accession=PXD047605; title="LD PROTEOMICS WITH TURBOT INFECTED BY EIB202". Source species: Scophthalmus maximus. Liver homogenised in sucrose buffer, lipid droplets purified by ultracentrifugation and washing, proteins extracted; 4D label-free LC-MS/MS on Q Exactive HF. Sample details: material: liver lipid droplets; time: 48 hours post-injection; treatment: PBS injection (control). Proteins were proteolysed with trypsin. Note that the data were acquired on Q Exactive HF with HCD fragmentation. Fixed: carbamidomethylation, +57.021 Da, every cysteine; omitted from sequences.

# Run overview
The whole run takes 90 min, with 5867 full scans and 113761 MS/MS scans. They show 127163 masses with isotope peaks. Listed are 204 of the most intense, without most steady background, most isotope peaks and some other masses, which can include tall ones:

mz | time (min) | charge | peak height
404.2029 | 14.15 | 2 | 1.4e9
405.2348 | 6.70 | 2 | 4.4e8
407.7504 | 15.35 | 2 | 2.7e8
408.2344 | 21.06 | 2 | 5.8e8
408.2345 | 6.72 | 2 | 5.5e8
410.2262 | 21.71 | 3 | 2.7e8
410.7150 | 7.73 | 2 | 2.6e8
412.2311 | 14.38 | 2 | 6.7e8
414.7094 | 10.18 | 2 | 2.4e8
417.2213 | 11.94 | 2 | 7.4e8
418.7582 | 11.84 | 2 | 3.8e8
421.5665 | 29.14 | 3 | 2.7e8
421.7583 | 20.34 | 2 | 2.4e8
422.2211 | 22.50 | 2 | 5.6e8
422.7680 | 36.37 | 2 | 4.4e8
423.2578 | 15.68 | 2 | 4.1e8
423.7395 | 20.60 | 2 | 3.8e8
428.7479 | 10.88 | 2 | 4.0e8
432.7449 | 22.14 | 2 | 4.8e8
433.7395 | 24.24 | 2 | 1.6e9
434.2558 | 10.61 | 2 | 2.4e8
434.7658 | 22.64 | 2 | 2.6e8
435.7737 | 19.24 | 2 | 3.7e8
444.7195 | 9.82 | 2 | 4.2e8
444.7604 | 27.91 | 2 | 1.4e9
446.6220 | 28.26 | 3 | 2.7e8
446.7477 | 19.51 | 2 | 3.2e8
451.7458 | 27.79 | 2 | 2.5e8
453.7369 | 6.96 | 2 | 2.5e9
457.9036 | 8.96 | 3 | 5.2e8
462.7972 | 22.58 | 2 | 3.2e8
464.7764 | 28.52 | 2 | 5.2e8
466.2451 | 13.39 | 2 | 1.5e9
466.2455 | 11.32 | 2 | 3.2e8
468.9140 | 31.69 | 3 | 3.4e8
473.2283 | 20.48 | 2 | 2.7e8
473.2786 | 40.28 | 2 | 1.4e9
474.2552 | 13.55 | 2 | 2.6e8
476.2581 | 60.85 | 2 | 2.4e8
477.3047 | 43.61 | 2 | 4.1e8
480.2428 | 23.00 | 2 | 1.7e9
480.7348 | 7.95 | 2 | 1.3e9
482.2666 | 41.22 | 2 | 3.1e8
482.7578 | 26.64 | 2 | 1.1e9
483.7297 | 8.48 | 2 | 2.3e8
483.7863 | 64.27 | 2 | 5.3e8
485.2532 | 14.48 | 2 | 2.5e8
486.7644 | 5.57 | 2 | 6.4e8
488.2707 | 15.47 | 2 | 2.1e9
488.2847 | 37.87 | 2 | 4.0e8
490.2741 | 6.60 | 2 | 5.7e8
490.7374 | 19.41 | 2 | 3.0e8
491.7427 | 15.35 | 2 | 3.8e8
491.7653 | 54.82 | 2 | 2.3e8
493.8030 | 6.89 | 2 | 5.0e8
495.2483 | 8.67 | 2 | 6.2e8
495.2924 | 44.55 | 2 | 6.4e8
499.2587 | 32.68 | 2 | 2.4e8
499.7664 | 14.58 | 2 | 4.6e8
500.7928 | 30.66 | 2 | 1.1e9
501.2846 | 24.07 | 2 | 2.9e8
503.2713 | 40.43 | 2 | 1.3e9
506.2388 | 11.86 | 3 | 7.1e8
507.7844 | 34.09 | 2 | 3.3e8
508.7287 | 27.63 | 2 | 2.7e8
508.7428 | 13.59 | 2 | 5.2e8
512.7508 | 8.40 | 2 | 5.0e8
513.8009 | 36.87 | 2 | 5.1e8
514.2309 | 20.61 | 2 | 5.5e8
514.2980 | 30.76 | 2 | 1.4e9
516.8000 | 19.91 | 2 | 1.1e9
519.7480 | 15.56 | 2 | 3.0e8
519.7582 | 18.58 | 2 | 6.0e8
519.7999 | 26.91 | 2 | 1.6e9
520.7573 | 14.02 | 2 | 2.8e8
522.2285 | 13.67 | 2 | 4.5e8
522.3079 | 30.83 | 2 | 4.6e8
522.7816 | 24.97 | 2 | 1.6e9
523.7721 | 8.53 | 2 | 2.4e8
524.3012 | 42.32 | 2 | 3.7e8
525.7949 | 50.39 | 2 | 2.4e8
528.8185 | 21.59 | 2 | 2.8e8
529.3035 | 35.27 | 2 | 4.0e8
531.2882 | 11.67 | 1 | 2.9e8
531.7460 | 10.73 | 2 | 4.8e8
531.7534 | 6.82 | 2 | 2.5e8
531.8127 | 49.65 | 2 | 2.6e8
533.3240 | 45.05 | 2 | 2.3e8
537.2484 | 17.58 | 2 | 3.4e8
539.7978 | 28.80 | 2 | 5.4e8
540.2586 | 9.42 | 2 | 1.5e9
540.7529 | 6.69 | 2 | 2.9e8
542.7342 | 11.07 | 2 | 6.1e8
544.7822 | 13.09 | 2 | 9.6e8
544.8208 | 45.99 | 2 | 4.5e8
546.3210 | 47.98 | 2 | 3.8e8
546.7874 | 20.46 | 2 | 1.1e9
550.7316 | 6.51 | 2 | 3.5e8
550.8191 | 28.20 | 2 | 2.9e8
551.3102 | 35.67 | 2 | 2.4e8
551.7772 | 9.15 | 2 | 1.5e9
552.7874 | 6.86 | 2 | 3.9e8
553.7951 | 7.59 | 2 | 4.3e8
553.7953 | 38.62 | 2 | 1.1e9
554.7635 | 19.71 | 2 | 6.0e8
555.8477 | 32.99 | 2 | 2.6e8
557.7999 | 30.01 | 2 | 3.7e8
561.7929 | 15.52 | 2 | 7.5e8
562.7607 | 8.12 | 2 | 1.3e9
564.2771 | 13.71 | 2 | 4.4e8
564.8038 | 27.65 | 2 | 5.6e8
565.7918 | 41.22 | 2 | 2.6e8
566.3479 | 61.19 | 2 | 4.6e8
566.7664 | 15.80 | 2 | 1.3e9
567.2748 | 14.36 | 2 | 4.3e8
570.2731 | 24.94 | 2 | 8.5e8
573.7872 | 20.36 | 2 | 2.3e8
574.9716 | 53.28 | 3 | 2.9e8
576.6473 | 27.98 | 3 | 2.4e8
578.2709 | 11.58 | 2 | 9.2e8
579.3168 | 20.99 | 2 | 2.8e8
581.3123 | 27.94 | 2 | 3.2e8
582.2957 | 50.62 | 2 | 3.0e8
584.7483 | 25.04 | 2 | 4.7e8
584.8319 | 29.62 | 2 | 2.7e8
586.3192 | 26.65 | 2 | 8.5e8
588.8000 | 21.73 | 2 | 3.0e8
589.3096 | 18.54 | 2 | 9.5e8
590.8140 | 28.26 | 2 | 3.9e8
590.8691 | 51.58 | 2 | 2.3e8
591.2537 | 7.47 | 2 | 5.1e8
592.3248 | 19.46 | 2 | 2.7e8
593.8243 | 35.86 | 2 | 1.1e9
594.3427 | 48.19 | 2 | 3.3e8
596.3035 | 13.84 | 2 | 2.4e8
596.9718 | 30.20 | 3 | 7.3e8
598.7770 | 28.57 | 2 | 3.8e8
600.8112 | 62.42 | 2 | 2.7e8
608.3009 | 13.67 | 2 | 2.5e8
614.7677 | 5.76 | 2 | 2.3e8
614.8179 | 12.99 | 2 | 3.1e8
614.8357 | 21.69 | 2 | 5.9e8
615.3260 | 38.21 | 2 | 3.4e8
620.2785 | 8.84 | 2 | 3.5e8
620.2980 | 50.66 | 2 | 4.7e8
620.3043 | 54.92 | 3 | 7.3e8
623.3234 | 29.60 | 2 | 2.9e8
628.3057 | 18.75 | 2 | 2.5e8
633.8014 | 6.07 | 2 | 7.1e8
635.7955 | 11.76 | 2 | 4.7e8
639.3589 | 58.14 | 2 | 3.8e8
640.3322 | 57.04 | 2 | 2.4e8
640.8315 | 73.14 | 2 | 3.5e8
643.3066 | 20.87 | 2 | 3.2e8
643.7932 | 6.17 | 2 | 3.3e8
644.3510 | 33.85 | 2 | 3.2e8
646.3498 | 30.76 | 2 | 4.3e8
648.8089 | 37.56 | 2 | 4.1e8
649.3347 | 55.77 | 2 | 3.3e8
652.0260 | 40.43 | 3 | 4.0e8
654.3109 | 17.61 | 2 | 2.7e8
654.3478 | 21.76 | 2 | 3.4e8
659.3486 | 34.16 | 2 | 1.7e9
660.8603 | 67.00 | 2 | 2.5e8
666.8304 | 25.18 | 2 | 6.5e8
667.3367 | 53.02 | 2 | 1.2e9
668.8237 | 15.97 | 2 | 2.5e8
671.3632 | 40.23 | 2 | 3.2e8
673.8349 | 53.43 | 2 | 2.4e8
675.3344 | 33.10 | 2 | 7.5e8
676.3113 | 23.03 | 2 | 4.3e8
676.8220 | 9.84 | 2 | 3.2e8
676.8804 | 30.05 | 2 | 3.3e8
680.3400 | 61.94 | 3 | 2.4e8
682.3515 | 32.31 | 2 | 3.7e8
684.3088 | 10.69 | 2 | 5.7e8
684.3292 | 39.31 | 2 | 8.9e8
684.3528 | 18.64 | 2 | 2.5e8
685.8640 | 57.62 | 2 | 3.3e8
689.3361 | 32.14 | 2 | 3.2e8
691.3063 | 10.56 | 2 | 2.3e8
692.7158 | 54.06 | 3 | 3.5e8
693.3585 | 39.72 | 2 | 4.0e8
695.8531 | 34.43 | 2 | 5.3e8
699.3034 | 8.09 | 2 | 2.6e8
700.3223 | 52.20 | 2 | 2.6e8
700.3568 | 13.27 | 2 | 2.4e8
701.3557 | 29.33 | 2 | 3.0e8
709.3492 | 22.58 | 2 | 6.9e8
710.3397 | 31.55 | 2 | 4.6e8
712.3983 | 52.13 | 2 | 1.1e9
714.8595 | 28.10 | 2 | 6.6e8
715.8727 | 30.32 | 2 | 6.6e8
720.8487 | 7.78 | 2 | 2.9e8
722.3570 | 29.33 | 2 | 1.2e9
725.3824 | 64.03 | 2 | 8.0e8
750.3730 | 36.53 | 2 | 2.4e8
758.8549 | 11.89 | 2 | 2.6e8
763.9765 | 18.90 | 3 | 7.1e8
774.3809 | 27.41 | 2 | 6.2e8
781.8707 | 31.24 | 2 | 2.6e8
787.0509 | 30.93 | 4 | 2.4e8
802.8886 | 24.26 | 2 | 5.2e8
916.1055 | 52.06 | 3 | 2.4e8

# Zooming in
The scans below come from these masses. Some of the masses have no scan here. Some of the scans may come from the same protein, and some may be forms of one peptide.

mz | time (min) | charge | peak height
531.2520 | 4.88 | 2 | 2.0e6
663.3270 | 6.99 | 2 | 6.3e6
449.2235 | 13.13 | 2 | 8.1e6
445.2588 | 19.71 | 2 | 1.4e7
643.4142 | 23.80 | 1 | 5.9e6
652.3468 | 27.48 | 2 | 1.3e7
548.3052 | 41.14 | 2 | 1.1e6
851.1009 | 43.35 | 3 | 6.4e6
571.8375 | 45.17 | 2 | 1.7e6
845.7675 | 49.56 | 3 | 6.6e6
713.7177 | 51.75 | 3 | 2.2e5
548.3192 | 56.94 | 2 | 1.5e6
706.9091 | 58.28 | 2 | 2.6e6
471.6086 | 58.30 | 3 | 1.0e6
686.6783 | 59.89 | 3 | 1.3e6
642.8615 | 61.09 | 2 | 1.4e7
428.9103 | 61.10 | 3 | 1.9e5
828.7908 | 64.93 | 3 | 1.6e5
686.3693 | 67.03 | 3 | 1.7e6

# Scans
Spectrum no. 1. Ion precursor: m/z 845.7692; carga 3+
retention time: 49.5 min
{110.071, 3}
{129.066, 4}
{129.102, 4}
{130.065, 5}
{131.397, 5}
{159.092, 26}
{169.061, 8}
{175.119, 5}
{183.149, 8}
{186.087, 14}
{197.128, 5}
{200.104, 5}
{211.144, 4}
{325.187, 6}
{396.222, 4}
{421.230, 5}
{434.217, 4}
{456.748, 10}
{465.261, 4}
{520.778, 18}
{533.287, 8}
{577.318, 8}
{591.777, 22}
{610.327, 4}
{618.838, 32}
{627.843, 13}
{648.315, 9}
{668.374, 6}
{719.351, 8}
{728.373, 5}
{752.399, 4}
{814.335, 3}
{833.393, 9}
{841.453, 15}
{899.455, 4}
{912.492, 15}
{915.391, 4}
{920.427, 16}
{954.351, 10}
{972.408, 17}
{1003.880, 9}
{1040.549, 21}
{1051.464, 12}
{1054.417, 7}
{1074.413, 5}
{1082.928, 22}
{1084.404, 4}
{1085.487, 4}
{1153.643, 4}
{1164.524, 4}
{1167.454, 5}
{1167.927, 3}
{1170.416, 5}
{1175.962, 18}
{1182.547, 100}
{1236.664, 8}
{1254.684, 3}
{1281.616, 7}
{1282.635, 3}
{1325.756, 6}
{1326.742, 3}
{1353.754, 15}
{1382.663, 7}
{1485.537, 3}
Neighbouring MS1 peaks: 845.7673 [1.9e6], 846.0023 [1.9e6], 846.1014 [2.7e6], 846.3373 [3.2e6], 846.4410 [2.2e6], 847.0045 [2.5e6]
Rank 1: RPGQSTTIAQITVPIGTSEEYMR
Conf.: firm
Source protein: Uncharacterized protein (SMAX5B_006899, A0A2U9BML5)
What each peak is: 175.12 y1+ | 183.15 int. PI-CO | 186.09 int. GQ | 197.13 int. VP | 200.10 int. AQ | 211.14 int. PI | 421.23 b8++ | 456.75 b9++ | 520.78 b10++ | 577.32 b11++ | 591.78 y10++ | 618.84 b12-H2O++ | 627.84 b12++ | 668.37 b13-H2O++ | 728.37 b7+ | 814.34 y6+ | 841.45 b8+ | 912.49 b9+ | 915.39 y7+ | 972.41 y8+ | 1040.55 b10+ | 1085.49 y9+ | 1153.64 b11+ | 1182.55 y10+ | 1236.66 b12-H2O+ | 1254.68 b12+ | 1281.62 y11+ | 1325.76 a13+ | 1353.75 b13+ | 1382.66 y12+

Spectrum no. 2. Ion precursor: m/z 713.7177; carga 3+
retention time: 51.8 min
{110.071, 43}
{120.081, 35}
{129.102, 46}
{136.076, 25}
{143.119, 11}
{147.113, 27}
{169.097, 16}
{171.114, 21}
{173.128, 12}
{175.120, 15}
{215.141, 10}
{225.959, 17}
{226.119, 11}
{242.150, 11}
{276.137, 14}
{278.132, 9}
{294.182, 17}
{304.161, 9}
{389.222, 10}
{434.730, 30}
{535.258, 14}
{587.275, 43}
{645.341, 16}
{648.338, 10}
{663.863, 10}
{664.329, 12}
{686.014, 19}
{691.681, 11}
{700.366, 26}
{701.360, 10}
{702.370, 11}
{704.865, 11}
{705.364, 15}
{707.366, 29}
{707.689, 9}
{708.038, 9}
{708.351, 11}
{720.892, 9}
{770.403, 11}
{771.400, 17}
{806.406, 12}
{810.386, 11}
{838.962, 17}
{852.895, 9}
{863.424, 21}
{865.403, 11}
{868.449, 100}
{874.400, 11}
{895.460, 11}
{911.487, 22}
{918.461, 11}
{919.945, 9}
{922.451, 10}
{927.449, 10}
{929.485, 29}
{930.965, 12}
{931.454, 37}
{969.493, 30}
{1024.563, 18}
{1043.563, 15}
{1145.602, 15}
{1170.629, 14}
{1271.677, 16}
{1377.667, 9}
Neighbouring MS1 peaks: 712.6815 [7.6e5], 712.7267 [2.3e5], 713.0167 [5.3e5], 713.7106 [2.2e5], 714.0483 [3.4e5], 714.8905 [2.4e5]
Rank 1: LFAHPLYSIQTPALGPEER
Conf.: good
Source protein: Putative WD repeat-containing protein 49-like (SMAX5B_020315, A0A2U9CMT6)
What each peak is: 110.07 immonium H | 120.08 immonium F | 136.08 immonium Y | 143.12 int. LG-CO | 169.10 int. PA | 171.11 int. LG | 175.12 y1+ | 242.15 int. IQ | 304.16 y2+ | 434.73 y8++ | 587.28 y5+ | 700.37 y6+ | 708.04 p-NH3+++ | 771.40 y7+ | 868.45 y8+ | 895.46 y16-H2O++ | 911.49 b8-H2O+ | 929.49 b8+ | 969.49 y9+ | 1024.56 b9-H2O+ | 1170.63 b10+ | 1271.68 b11+

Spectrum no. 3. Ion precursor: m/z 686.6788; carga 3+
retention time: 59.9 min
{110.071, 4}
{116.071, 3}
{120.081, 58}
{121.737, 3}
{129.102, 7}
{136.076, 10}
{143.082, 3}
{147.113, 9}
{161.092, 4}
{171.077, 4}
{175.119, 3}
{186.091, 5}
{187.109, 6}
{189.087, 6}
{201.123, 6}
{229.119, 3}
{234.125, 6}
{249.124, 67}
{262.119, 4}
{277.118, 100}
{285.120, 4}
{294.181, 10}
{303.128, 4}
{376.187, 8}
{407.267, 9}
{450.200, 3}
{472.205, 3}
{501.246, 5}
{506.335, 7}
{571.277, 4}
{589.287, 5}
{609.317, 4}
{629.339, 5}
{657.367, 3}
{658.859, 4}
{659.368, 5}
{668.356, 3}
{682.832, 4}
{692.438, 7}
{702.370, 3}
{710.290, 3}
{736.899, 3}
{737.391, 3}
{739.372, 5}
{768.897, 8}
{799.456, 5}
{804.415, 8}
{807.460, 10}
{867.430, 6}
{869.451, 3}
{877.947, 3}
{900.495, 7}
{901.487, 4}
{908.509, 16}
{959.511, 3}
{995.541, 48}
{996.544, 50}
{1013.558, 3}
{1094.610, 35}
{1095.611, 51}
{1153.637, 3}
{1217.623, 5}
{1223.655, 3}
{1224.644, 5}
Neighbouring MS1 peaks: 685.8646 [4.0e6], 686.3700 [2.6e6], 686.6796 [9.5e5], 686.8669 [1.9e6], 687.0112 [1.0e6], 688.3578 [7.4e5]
Rank 1: unknown
Several fragments fit a peptide of similar m/z: FEVSTDSVVLFK, charge 2, m/z 685.86; its peaks: 147.11 y1+ | 277.12 b2+ | 294.18 y2+ | 376.19 b3+ | 407.27 y3+ | 506.34 y4+ | 692.44 y6+ | 807.46 y7+ | 908.51 y8+ | 995.54 y9+ | 1094.61 y10+ | 1223.66 y11+

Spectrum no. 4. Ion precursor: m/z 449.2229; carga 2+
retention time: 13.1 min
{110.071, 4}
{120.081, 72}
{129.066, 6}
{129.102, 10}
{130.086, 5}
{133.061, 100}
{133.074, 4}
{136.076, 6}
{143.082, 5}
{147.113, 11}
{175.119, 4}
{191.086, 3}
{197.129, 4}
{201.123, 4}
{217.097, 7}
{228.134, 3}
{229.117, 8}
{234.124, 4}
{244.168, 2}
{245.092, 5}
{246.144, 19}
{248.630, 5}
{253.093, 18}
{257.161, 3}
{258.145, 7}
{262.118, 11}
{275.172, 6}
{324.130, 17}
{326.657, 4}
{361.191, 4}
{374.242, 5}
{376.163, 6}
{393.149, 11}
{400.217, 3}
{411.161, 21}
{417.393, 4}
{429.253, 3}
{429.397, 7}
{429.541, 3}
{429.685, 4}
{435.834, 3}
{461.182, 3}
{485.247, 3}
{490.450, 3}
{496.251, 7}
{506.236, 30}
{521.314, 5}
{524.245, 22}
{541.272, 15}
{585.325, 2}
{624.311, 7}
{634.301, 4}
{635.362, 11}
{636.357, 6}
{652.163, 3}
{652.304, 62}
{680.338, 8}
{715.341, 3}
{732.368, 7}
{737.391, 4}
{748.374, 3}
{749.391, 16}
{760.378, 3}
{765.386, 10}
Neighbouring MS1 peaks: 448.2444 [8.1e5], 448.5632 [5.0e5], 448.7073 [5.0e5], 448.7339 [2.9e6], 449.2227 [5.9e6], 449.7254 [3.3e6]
Rank 1: DHASIQIN
Conf.: firm
Source protein: Small ribosomal subunit protein eS21 (F2P81_011326, A0A6A4SY86)
What each peak is: 110.07 immonium H | 133.06 y1+ | 201.12 int. SI | 228.13 y2-H2O+ | 229.12 y2-NH3+ | 246.14 y2+ | 253.09 b2+ | 324.13 b3+ | 326.66 b6++ | 393.15 b4-H2O+ | 400.22 int. ASIQ | 411.16 b4+ | 496.25 a5+ | 506.24 b5-H2O+ | 524.25 b5+ | 624.31 a6+ | 652.30 b6+ | 737.39 a7+ | 765.39 b7+

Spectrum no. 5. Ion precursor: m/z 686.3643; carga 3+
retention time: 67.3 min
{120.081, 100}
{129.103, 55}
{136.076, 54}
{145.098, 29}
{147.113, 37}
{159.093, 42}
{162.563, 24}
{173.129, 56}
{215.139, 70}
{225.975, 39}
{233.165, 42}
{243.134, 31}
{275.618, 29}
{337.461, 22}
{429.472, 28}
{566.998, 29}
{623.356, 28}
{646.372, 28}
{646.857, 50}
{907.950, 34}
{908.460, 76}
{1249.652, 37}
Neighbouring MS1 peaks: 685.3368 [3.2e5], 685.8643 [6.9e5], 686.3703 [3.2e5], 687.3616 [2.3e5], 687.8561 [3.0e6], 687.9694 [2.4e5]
Rank 1: no confident match

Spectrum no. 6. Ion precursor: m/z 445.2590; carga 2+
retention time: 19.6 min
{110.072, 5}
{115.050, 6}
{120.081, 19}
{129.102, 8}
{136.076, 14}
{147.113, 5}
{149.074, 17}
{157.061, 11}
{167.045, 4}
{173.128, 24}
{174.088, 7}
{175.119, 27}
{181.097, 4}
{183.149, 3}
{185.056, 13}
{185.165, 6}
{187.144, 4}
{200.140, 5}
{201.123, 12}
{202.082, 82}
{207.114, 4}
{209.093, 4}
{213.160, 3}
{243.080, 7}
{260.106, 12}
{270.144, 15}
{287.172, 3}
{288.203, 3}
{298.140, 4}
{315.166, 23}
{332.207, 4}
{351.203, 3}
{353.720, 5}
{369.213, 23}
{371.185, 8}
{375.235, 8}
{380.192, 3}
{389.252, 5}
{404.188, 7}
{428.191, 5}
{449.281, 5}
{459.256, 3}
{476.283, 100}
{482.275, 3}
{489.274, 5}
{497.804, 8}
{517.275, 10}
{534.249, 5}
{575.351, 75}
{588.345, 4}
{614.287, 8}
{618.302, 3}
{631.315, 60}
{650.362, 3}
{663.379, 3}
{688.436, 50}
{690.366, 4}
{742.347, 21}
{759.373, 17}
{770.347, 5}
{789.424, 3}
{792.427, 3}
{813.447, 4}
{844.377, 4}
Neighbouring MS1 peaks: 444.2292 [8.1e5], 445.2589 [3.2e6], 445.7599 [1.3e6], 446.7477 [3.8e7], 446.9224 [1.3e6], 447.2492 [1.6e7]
Rank 1: SNLVTSLR
Conf.: firm
Source protein: Uncharacterized protein (SMAX5B_006899, A0A2U9BML5)
What each peak is: 173.13 int. VT-CO | 174.09 a2+ | 175.12 y1+ | 185.06 b2-NH3+ | 185.17 int. LV-CO | 201.12 int. VT | 202.08 b2+ | 213.16 int. LV | 287.17 a3+ | 288.20 y2+ | 298.14 b3-NH3+ | 315.17 b3+ | 375.24 y3+ | 459.26 y4-NH3+ | 476.28 y4+ | 575.35 y5+ | 688.44 y6+

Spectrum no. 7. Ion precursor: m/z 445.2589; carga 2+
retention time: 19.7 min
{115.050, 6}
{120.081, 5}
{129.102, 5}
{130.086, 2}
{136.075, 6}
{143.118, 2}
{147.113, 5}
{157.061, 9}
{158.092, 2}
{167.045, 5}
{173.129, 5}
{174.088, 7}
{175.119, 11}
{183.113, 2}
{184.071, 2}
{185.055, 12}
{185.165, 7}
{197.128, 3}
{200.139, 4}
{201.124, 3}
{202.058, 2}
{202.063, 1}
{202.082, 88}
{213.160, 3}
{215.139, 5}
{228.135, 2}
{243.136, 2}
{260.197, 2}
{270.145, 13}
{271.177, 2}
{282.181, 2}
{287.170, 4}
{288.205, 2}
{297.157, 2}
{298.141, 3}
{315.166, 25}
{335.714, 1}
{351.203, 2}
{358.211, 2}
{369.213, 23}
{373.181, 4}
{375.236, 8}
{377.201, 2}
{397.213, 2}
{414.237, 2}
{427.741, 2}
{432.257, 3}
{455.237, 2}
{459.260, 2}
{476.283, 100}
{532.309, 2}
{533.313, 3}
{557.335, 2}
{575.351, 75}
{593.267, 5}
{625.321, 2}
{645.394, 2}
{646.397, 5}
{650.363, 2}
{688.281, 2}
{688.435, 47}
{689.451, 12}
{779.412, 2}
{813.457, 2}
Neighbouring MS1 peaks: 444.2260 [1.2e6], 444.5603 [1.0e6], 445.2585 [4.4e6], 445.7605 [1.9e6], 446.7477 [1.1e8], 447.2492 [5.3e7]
Same precursor as scan 6 and at about the same time. The peaks in common include scan 6's b2+, b3+, y1+, y2+, y3+, y4+, y5+ and y6+.
Rank 1: SNLVTSLR
Conf.: firm
Source protein: Uncharacterized protein (SMAX5B_006899, A0A2U9BML5)
What each peak is: 158.09 y1-NH3+ | 173.13 int. VT-CO | 174.09 a2+ | 175.12 y1+ | 183.11 int. VT-H2O | 184.07 b2-H2O+ | 185.06 b2-NH3+ | 185.17 int. LV-CO | 200.14 int. NL-CO | 201.12 int. VT | 202.08 b2+ | 213.16 int. LV | 228.14 int. NL | 271.18 y2-NH3+ | 287.17 a3+ | 288.21 y2+ | 297.16 b3-H2O+ | 298.14 b3-NH3+ | 315.17 b3+ | 335.71 y6-H2O++ | 358.21 y3-NH3+ | 375.24 y3+ | 397.21 b4-NH3+ | 414.24 b4+ | 459.26 y4-NH3+ | 476.28 y4+ | 557.34 y5-H2O+ | 575.35 y5+ | 688.44 y6+
Likely co-fragmented peptide: RSEYGLTFTEK, charge 3, m/z 444.23; its peaks: 147.11 y1+ | 373.18 b3+ | 377.20 y3+ | 593.27 b5+ | 625.32 y5+

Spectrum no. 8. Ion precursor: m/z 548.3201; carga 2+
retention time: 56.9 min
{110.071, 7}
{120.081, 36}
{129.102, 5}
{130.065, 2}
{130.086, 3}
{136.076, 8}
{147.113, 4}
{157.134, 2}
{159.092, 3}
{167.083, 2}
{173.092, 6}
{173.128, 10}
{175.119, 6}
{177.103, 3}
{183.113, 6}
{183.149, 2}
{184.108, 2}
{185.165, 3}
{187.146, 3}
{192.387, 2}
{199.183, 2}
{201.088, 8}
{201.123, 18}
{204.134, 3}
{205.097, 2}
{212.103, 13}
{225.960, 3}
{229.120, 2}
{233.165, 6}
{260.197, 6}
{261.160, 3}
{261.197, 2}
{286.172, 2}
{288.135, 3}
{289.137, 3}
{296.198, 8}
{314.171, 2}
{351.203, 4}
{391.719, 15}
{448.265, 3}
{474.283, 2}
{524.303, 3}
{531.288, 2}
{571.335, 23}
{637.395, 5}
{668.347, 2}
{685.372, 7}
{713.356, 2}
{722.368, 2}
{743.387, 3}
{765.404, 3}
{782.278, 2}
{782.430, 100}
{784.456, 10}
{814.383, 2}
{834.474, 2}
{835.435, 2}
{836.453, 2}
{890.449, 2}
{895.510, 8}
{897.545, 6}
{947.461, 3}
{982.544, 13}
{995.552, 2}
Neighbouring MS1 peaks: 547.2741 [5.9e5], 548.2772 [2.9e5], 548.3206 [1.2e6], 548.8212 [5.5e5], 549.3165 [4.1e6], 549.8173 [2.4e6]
Rank 1: ISIPNPWIR
Conf.: firm
Source protein: Putative WD repeat-containing protein 49-like (SMAX5B_020315, A0A2U9CMT6)
What each peak is: 159.09 immonium W | 173.13 a2+ | 175.12 y1+ | 183.11 b2-H2O+ | 184.11 int. PN-CO | 201.12 b2+ | 212.10 int. PN | 286.17 y4++ | 296.20 b3-H2O+ | 391.72 y6++ | 448.27 y7++ | 474.28 y3+ | 571.34 y4+ | 668.35 y5-NH3+ | 685.37 y5+ | 765.40 y6-NH3+ | 782.43 y6+ | 895.51 y7+ | 982.54 y8+
Likely co-fragmented peptide: AEIFLTYLK, charge 2, m/z 549.32; its peaks: 147.11 y1+ | 201.09 b2+ | 260.20 y2+ | 314.17 b3+ | 637.40 y5+ | 784.46 y6+ | 897.55 y7+

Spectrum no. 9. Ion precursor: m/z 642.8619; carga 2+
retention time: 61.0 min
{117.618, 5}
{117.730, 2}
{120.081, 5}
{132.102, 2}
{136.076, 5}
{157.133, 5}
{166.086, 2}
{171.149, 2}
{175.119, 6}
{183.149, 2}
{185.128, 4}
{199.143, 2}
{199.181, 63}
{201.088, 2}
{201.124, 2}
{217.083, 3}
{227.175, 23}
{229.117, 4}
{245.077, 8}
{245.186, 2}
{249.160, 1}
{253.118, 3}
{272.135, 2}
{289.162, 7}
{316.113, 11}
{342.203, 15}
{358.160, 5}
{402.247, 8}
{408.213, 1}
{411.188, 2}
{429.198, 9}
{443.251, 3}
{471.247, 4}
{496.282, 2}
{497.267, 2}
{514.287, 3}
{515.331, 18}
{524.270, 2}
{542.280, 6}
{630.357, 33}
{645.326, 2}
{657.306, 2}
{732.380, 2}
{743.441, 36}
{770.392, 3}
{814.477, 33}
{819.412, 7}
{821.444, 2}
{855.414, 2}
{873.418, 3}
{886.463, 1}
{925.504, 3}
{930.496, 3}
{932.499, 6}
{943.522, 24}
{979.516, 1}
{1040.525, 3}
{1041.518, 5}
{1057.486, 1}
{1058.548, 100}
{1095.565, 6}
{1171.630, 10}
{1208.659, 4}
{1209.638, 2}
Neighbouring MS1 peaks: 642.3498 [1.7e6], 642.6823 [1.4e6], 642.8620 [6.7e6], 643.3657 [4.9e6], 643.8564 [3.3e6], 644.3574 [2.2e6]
Rank 1: LLDEALDLINR
Conf.: firm
Source protein: Uncharacterized protein (SMAX5B_006899, A0A2U9BML5)
What each peak is: 175.12 y1+ | 199.18 a2+ | 201.09 int. EA | 201.12 int. LD-CO | 217.08 int. DE-CO | 227.18 b2+ | 229.12 int. LD | 245.08 int. DE | 272.14 y2-NH3+ | 289.16 y2+ | 316.11 int. DEA | 342.20 b3+ | 358.16 int. LDE | 402.25 y3+ | 429.20 int. LDEA | 443.25 a4+ | 471.25 b4+ | 514.29 a5+ | 515.33 y4+ | 524.27 b5-H2O+ | 542.28 b5+ | 630.36 y5+ | 743.44 y6+ | 770.39 b7+ | 814.48 y7+ | 925.50 y8-H2O+ | 943.52 y8+ | 1041.52 y9-NH3+ | 1058.55 y9+ | 1171.63 y10+
Likely co-fragmented peptide: IAQSFGLLYLSSGHYLR, charge 3, m/z 642.35; its peaks: 185.13 b2+ | 732.38 y6+ | 819.41 y7+ | 932.50 y8+ | 1095.57 y9+

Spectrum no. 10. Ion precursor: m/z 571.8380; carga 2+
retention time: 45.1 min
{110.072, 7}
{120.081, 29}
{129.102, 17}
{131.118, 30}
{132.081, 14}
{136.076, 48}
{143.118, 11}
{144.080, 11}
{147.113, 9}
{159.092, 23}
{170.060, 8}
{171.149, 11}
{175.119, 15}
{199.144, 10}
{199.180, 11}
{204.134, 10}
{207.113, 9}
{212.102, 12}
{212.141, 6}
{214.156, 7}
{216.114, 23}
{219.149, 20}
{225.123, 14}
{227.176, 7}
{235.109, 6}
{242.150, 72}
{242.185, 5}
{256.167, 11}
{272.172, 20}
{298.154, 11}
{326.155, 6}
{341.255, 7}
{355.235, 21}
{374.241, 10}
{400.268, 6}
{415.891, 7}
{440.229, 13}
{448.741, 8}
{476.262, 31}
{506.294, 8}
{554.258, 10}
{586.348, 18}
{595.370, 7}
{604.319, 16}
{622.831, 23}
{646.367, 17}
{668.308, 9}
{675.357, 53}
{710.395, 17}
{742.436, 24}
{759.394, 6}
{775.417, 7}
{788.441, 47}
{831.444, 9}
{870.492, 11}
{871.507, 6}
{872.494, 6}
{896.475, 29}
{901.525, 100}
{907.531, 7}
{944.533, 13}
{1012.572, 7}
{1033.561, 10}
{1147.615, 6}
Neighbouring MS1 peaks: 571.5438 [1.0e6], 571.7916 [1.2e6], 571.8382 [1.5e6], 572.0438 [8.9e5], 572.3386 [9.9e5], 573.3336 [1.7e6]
Rank 1: LQLLAQPGFR
Conf.: firm
Source protein: Putative WD repeat-containing protein 49-like (SMAX5B_020315, A0A2U9CMT6)
What each peak is: 120.08 immonium F | 175.12 y1+ | 214.16 a2+ | 225.12 b2-NH3+ | 242.15 b2+ | 355.24 b3+ | 476.26 y4+ | 604.32 y5+ | 675.36 y6+ | 788.44 y7+ | 901.53 y8+

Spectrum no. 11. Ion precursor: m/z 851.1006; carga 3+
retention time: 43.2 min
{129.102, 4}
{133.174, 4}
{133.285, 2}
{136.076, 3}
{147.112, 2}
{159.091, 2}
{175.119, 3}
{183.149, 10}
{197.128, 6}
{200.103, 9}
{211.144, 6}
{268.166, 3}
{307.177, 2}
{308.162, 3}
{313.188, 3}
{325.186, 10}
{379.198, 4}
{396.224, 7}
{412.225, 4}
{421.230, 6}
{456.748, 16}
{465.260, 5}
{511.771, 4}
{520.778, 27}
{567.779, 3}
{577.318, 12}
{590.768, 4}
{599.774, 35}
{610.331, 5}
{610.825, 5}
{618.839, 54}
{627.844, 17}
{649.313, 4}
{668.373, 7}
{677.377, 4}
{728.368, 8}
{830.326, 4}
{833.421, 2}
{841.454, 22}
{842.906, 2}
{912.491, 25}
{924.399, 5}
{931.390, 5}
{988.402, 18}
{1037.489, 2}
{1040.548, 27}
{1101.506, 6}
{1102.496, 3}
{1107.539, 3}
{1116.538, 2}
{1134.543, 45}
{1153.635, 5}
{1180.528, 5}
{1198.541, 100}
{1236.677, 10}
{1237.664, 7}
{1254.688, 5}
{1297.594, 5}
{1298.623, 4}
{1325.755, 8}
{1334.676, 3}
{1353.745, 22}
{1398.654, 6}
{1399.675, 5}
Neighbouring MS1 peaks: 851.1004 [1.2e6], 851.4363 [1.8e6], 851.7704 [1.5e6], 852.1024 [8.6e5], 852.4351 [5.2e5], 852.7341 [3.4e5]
Compared with scan 1, this peptide measures about 15.99 Da heavier. Shared peaks include that scan's b10+, b10++, b11+, b11++, b12+, b12++, b13+ and y1+. Shifted by that mass, divided by the ion's charge: that scan's y7+ to 931.39, y8+ to 988.40, y10+ to 1198.54, y10++ to 599.77, y12+ to 1398.65.
Rank 1: RPGQSTTIAQITVPIGTSEEYM[+15.9949]R
Conf.: firm
Source protein: Uncharacterized protein (SMAX5B_006899, A0A2U9BML5)
What each peak is: 136.08 immonium Y | 175.12 y1+ | 183.15 int. PI-CO | 197.13 int. VP | 200.10 int. AQ | 211.14 int. PI | 268.17 int. PIG | 313.19 int. IAQ | 412.23 b8-H2O++ | 421.23 b8++ | 456.75 b9++ | 511.77 b10-H2O++ | 520.78 b10++ | 567.78 y10-CH4SO++ | 577.32 b11++ | 590.77 y10-H2O++ | 599.77 y10++ | 618.84 b12-H2O++ | 627.84 b12++ | 649.31 y11++ | 668.37 b13-H2O++ | 677.38 b13++ | 728.37 b7+ | 841.45 b8+ | 912.49 b9+ | 924.40 y8-CH4SO+ | 931.39 y7+ | 988.40 y8+ | 1037.49 y9-CH4SO+ | 1040.55 b10+ | 1134.54 y10-CH4SO+ | 1153.64 b11+ | 1180.53 y10-H2O+ | 1198.54 y10+ | 1236.68 b12-H2O+ | 1237.66 b12-NH3+ | 1254.69 b12+ | 1325.76 a13+ | 1353.75 b13+ | 1398.65 y12+

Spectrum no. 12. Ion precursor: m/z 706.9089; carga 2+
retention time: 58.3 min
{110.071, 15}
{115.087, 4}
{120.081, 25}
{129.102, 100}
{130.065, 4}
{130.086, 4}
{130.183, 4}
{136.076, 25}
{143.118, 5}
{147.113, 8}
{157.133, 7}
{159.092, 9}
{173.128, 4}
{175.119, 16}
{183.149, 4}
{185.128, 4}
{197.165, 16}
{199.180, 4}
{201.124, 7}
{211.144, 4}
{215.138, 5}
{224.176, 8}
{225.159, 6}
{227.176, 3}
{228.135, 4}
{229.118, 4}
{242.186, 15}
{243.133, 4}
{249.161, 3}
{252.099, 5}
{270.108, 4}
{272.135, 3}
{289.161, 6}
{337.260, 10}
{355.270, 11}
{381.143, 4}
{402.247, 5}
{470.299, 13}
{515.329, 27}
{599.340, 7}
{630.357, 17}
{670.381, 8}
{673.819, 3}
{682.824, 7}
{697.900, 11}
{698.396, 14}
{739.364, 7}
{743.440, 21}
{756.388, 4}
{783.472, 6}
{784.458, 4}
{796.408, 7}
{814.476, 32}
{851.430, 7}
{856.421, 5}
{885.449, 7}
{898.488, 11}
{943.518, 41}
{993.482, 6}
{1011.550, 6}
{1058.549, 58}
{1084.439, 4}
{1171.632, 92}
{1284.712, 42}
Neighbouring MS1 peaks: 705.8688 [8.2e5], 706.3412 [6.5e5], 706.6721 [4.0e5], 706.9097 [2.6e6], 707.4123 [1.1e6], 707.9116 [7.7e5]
Against scan 9, the neutral mass is about 128.09 Da heavier. Shared peaks include scan 9's y3+, y4+, y5+, y6+, y7+, y8+, y9+ and y10+. Moved by the same mass: that scan's b2+ to 355.27 (b3+ here), b3+ to 470.30 (b4+ here), b4+ to 599.34 (b5+ here), b5+ to 670.38 (b6+ here), b7+ to 898.49 (b8+ here).
Rank 1: KLLDEALDLINR
Conf.: firm
Source protein: Uncharacterized protein (SMAX5B_006899, A0A2U9BML5)
What each peak is: 157.13 int. AL-CO | 175.12 y1+ | 185.13 int. AL | 199.18 int. LL-CO | 201.12 int. LD-CO | 224.18 b2-H2O+ | 225.16 b2-NH3+ | 227.18 int. LL | 228.14 int. IN | 229.12 int. LD | 242.19 b2+ | 272.14 y2-NH3+ | 289.16 y2+ | 337.26 b3-H2O+ | 355.27 b3+ | 402.25 y3+ | 470.30 b4+ | 515.33 y4+ | 599.34 b5+ | 630.36 y5+ | 670.38 b6+ | 697.90 p-H2O++ | 698.40 p-NH3++ | 743.44 y6+ | 814.48 y7+ | 898.49 b8+ | 943.52 y8+ | 1058.55 y9+ | 1171.63 y10+ | 1284.71 y11+

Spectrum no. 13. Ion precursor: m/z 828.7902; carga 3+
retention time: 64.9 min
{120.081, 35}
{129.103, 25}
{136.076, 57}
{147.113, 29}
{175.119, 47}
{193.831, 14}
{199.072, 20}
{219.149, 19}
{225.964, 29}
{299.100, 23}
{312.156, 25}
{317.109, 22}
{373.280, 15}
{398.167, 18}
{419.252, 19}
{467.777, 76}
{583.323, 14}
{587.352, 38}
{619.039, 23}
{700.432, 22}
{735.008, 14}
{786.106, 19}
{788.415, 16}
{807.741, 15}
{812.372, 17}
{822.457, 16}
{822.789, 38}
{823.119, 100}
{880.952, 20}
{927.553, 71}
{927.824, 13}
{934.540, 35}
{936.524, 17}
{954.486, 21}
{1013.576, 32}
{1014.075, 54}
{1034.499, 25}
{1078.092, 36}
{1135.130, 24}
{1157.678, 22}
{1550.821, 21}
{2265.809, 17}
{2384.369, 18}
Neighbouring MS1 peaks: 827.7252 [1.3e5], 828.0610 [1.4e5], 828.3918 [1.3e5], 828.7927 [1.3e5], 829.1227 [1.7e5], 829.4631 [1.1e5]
Rank 1: ESLEGDPLRPILTEPHLLALDR
Conf.: good
Source protein: Putative WD repeat-containing protein 49-like (SMAX5B_020315, A0A2U9CMT6)
What each peak is: 175.12 y1+ | 199.07 b2-H2O+ | 312.16 b3-H2O+ | 419.25 y7++ | 467.78 y8++ | 587.35 y5+ | 700.43 y6+ | 822.79 p-H2O+++ | 823.12 p-NH3+++ | 927.55 y16++ | 934.54 y8+ | 1013.58 y18++ | 1014.08 y18++ iso1 | 1078.09 y19++ | 1550.82 b14+

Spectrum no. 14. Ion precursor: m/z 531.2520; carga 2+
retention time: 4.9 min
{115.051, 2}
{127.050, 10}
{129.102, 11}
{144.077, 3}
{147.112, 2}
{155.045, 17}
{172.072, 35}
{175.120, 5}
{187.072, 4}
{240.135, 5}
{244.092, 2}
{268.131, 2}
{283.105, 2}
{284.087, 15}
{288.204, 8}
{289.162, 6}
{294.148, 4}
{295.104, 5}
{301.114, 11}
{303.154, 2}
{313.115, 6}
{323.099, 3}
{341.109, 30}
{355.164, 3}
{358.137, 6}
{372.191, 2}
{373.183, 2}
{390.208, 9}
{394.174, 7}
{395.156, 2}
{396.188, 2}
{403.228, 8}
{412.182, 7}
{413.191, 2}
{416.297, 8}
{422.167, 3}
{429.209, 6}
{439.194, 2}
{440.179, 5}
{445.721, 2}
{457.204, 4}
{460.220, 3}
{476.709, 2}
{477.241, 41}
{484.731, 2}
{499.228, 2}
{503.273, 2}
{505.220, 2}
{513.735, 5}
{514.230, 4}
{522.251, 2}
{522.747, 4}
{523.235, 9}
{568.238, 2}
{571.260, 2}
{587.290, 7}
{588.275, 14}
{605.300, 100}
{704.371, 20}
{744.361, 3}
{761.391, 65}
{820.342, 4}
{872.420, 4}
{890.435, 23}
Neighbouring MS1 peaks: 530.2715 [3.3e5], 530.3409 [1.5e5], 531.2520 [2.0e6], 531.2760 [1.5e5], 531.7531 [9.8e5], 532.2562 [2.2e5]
Rank 1: GNEGVQSTNR
Conf.: firm
Source protein: Uncharacterized protein (SMAX5B_006899, A0A2U9BML5)
What each peak is: 144.08 a2+ | 155.05 b2-NH3+ | 172.07 b2+ | 175.12 y1+ | 187.07 int. EG | 244.09 int. NE | 283.11 b3-H2O+ | 284.09 b3-NH3+ | 289.16 y2+ | 294.15 y5-H2O++ | 301.11 b3+ | 303.15 y5++ | 341.11 b4-NH3+ | 358.14 b4+ | 372.19 y7-H2O++ | 373.18 y3-NH3+ | 390.21 y3+ | 429.21 a5+ | 439.19 b5-H2O+ | 440.18 b5-NH3+ | 445.72 y8++ | 457.20 b5+ | 460.22 y4-NH3+ | 477.24 y4+ | 522.25 p-H2O++ | 568.24 b6-NH3+ | 587.29 y5-H2O+ | 588.28 y5-NH3+ | 605.30 y5+ | 704.37 y6+ | 744.36 y7-NH3+ | 761.39 y7+ | 872.42 y8-H2O+ | 890.44 y8+

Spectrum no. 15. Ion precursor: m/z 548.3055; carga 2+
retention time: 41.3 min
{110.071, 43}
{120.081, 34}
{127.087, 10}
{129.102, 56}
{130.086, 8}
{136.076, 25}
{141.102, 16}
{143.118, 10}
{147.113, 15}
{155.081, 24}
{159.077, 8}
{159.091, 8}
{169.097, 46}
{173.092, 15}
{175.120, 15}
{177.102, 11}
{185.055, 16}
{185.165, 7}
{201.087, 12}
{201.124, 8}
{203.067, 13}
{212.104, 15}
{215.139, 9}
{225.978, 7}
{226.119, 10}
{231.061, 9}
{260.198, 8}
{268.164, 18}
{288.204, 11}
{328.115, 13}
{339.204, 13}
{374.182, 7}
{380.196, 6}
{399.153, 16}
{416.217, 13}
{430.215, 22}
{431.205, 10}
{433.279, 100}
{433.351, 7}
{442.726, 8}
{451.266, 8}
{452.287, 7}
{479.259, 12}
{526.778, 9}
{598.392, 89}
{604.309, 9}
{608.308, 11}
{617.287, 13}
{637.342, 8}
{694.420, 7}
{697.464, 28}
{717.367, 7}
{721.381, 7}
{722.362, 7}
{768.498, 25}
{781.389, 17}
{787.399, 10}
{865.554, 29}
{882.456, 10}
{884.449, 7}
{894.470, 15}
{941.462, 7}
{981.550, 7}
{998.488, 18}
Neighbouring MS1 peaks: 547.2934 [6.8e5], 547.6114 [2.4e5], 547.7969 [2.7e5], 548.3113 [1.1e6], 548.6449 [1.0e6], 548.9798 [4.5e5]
Rank 1: DDPAVPQLLK
Conf.: firm
Source protein: Putative WD repeat-containing protein 49-like (SMAX5B_020315, A0A2U9CMT6)
What each peak is: 129.10 y1-H2O+ | 130.09 y1-NH3+ | 147.11 y1+ | 203.07 a2+ | 231.06 b2+ | 260.20 y2+ | 268.16 int. PAV | 328.12 b3+ | 339.20 int. PQL | 399.15 b4+ | 433.28 y8++ | 452.29 int. PQLL | 598.39 y5+ | 697.46 y6+ | 768.50 y7+ | 865.55 y8+

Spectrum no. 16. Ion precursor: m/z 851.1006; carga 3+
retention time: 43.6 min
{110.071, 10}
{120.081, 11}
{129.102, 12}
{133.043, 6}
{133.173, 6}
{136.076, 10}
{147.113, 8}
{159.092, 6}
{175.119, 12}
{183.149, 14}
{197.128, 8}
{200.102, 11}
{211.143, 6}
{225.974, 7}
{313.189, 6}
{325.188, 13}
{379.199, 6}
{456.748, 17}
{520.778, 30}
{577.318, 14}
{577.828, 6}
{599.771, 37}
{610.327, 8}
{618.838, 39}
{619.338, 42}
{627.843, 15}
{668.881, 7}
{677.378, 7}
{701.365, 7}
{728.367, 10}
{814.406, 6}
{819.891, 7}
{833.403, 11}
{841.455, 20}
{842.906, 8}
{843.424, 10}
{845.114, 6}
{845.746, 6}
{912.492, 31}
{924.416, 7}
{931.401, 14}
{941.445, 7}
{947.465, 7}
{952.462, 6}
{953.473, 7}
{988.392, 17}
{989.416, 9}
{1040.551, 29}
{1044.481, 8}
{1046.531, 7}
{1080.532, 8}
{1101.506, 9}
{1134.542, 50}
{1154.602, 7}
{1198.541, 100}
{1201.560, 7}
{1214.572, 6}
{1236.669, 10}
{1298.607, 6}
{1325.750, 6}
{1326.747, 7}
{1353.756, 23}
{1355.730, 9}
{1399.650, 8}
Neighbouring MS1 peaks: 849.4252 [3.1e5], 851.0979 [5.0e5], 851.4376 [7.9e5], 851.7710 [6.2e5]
The same precursor as scan 11 and at about the same time. Recurring here: scan 11's b11++, b12++, b13+, b13++, y1+, y8+, y10+ and y10++.
Rank 1: RPGQSTTIAQITVPIGTSEEYM[+15.9949]R
Conf.: good
Source protein: Uncharacterized protein (SMAX5B_006899, A0A2U9BML5)
What each peak is: 136.08 immonium Y | 175.12 y1+ | 183.15 int. PI-CO | 197.13 int. VP | 200.10 int. AQ | 211.14 int. PI | 313.19 int. IAQ | 456.75 b9++ | 520.78 b10++ | 577.32 b11++ | 599.77 y10++ | 618.84 b12-H2O++ | 619.34 b12-NH3++ | 627.84 b12++ | 677.38 b13++ | 728.37 b7+ | 841.46 b8+ | 912.49 b9+ | 988.39 y8+ | 1040.55 b10+ | 1101.51 y9+ | 1134.54 y10-CH4SO+ | 1198.54 y10+ | 1236.67 b12-H2O+ | 1325.75 a13+ | 1326.75 a13+ iso1 | 1353.76 b13+

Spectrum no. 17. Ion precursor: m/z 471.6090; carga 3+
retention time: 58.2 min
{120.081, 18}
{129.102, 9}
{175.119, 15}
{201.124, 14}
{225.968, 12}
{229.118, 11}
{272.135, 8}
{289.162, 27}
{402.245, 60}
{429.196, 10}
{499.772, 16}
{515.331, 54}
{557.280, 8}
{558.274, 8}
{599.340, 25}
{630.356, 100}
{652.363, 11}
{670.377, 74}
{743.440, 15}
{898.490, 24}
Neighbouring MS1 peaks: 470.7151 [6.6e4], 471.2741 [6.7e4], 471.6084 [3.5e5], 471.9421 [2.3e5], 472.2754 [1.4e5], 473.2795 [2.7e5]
The same neutral mass as scan 12, in a different charge state and at about the same time. Recurring here: that scan's b6+, b8+, y1+, y2+, y3+, y4+, y5+ and y6+.
Rank 1: KLLDEALDLINR
Conf.: firm
Source protein: Uncharacterized protein (SMAX5B_006899, A0A2U9BML5)
What each peak is: 175.12 y1+ | 201.12 int. LD-CO | 229.12 int. LD | 272.14 y2-NH3+ | 289.16 y2+ | 402.25 y3+ | 429.20 int. LDEA | 515.33 y4+ | 599.34 b5+ | 630.36 y5+ | 652.36 b6-H2O+ | 670.38 b6+ | 743.44 y6+ | 898.49 b8+

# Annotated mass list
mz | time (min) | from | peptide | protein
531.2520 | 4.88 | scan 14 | GNEGVQSTNR | Uncharacterized protein (A0A2U9BML5)
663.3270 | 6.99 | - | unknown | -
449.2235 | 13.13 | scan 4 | DHASIQIN | Small ribosomal subunit protein eS21 (A0A6A4SY86)
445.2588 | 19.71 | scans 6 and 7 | SNLVTSLR | Uncharacterized protein (A0A2U9BML5)
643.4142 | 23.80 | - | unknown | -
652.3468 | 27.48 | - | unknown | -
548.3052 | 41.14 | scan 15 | DDPAVPQLLK | Putative WD repeat-containing protein 49-like (A0A2U9CMT6)
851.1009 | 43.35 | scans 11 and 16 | RPGQSTTIAQITVPIGTSEEYM[+15.9949]R | Uncharacterized protein (A0A2U9BML5)
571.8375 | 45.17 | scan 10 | LQLLAQPGFR | Putative WD repeat-containing protein 49-like (A0A2U9CMT6)
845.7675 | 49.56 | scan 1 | RPGQSTTIAQITVPIGTSEEYMR | Uncharacterized protein (A0A2U9BML5)
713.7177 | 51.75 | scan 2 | LFAHPLYSIQTPALGPEER | Putative WD repeat-containing protein 49-like (A0A2U9CMT6)
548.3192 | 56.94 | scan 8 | ISIPNPWIR | Putative WD repeat-containing protein 49-like (A0A2U9CMT6)
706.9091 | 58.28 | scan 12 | KLLDEALDLINR | Uncharacterized protein (A0A2U9BML5)
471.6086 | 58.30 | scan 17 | KLLDEALDLINR | Uncharacterized protein (A0A2U9BML5)
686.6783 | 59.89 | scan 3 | unknown | -
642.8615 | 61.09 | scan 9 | LLDEALDLINR | Uncharacterized protein (A0A2U9BML5)
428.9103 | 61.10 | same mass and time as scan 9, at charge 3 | LLDEALDLINR | Uncharacterized protein (A0A2U9BML5)
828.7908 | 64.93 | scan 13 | ESLEGDPLRPILTEPHLLALDR | Putative WD repeat-containing protein 49-like (A0A2U9CMT6)
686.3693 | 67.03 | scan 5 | unknown | -

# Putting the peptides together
- Scans 1, 6, 7, 9, 11, 12, 14, 16 and 17: 5 peptides of Uncharacterized protein (SMAX5B_006899, A0A2U9BML5). These scans cover residues 255-276, 288-295 and 323-345 of its 386 residues.
- Scans 2, 8, 10, 13 and 15: 5 peptides of Putative WD repeat-containing protein 49-like (SMAX5B_020315, A0A2U9CMT6). These scans cover residues 1067-1085, 1150-1159, 1326-1334, 1436-1445 and 1452-1473 of its 1516 residues.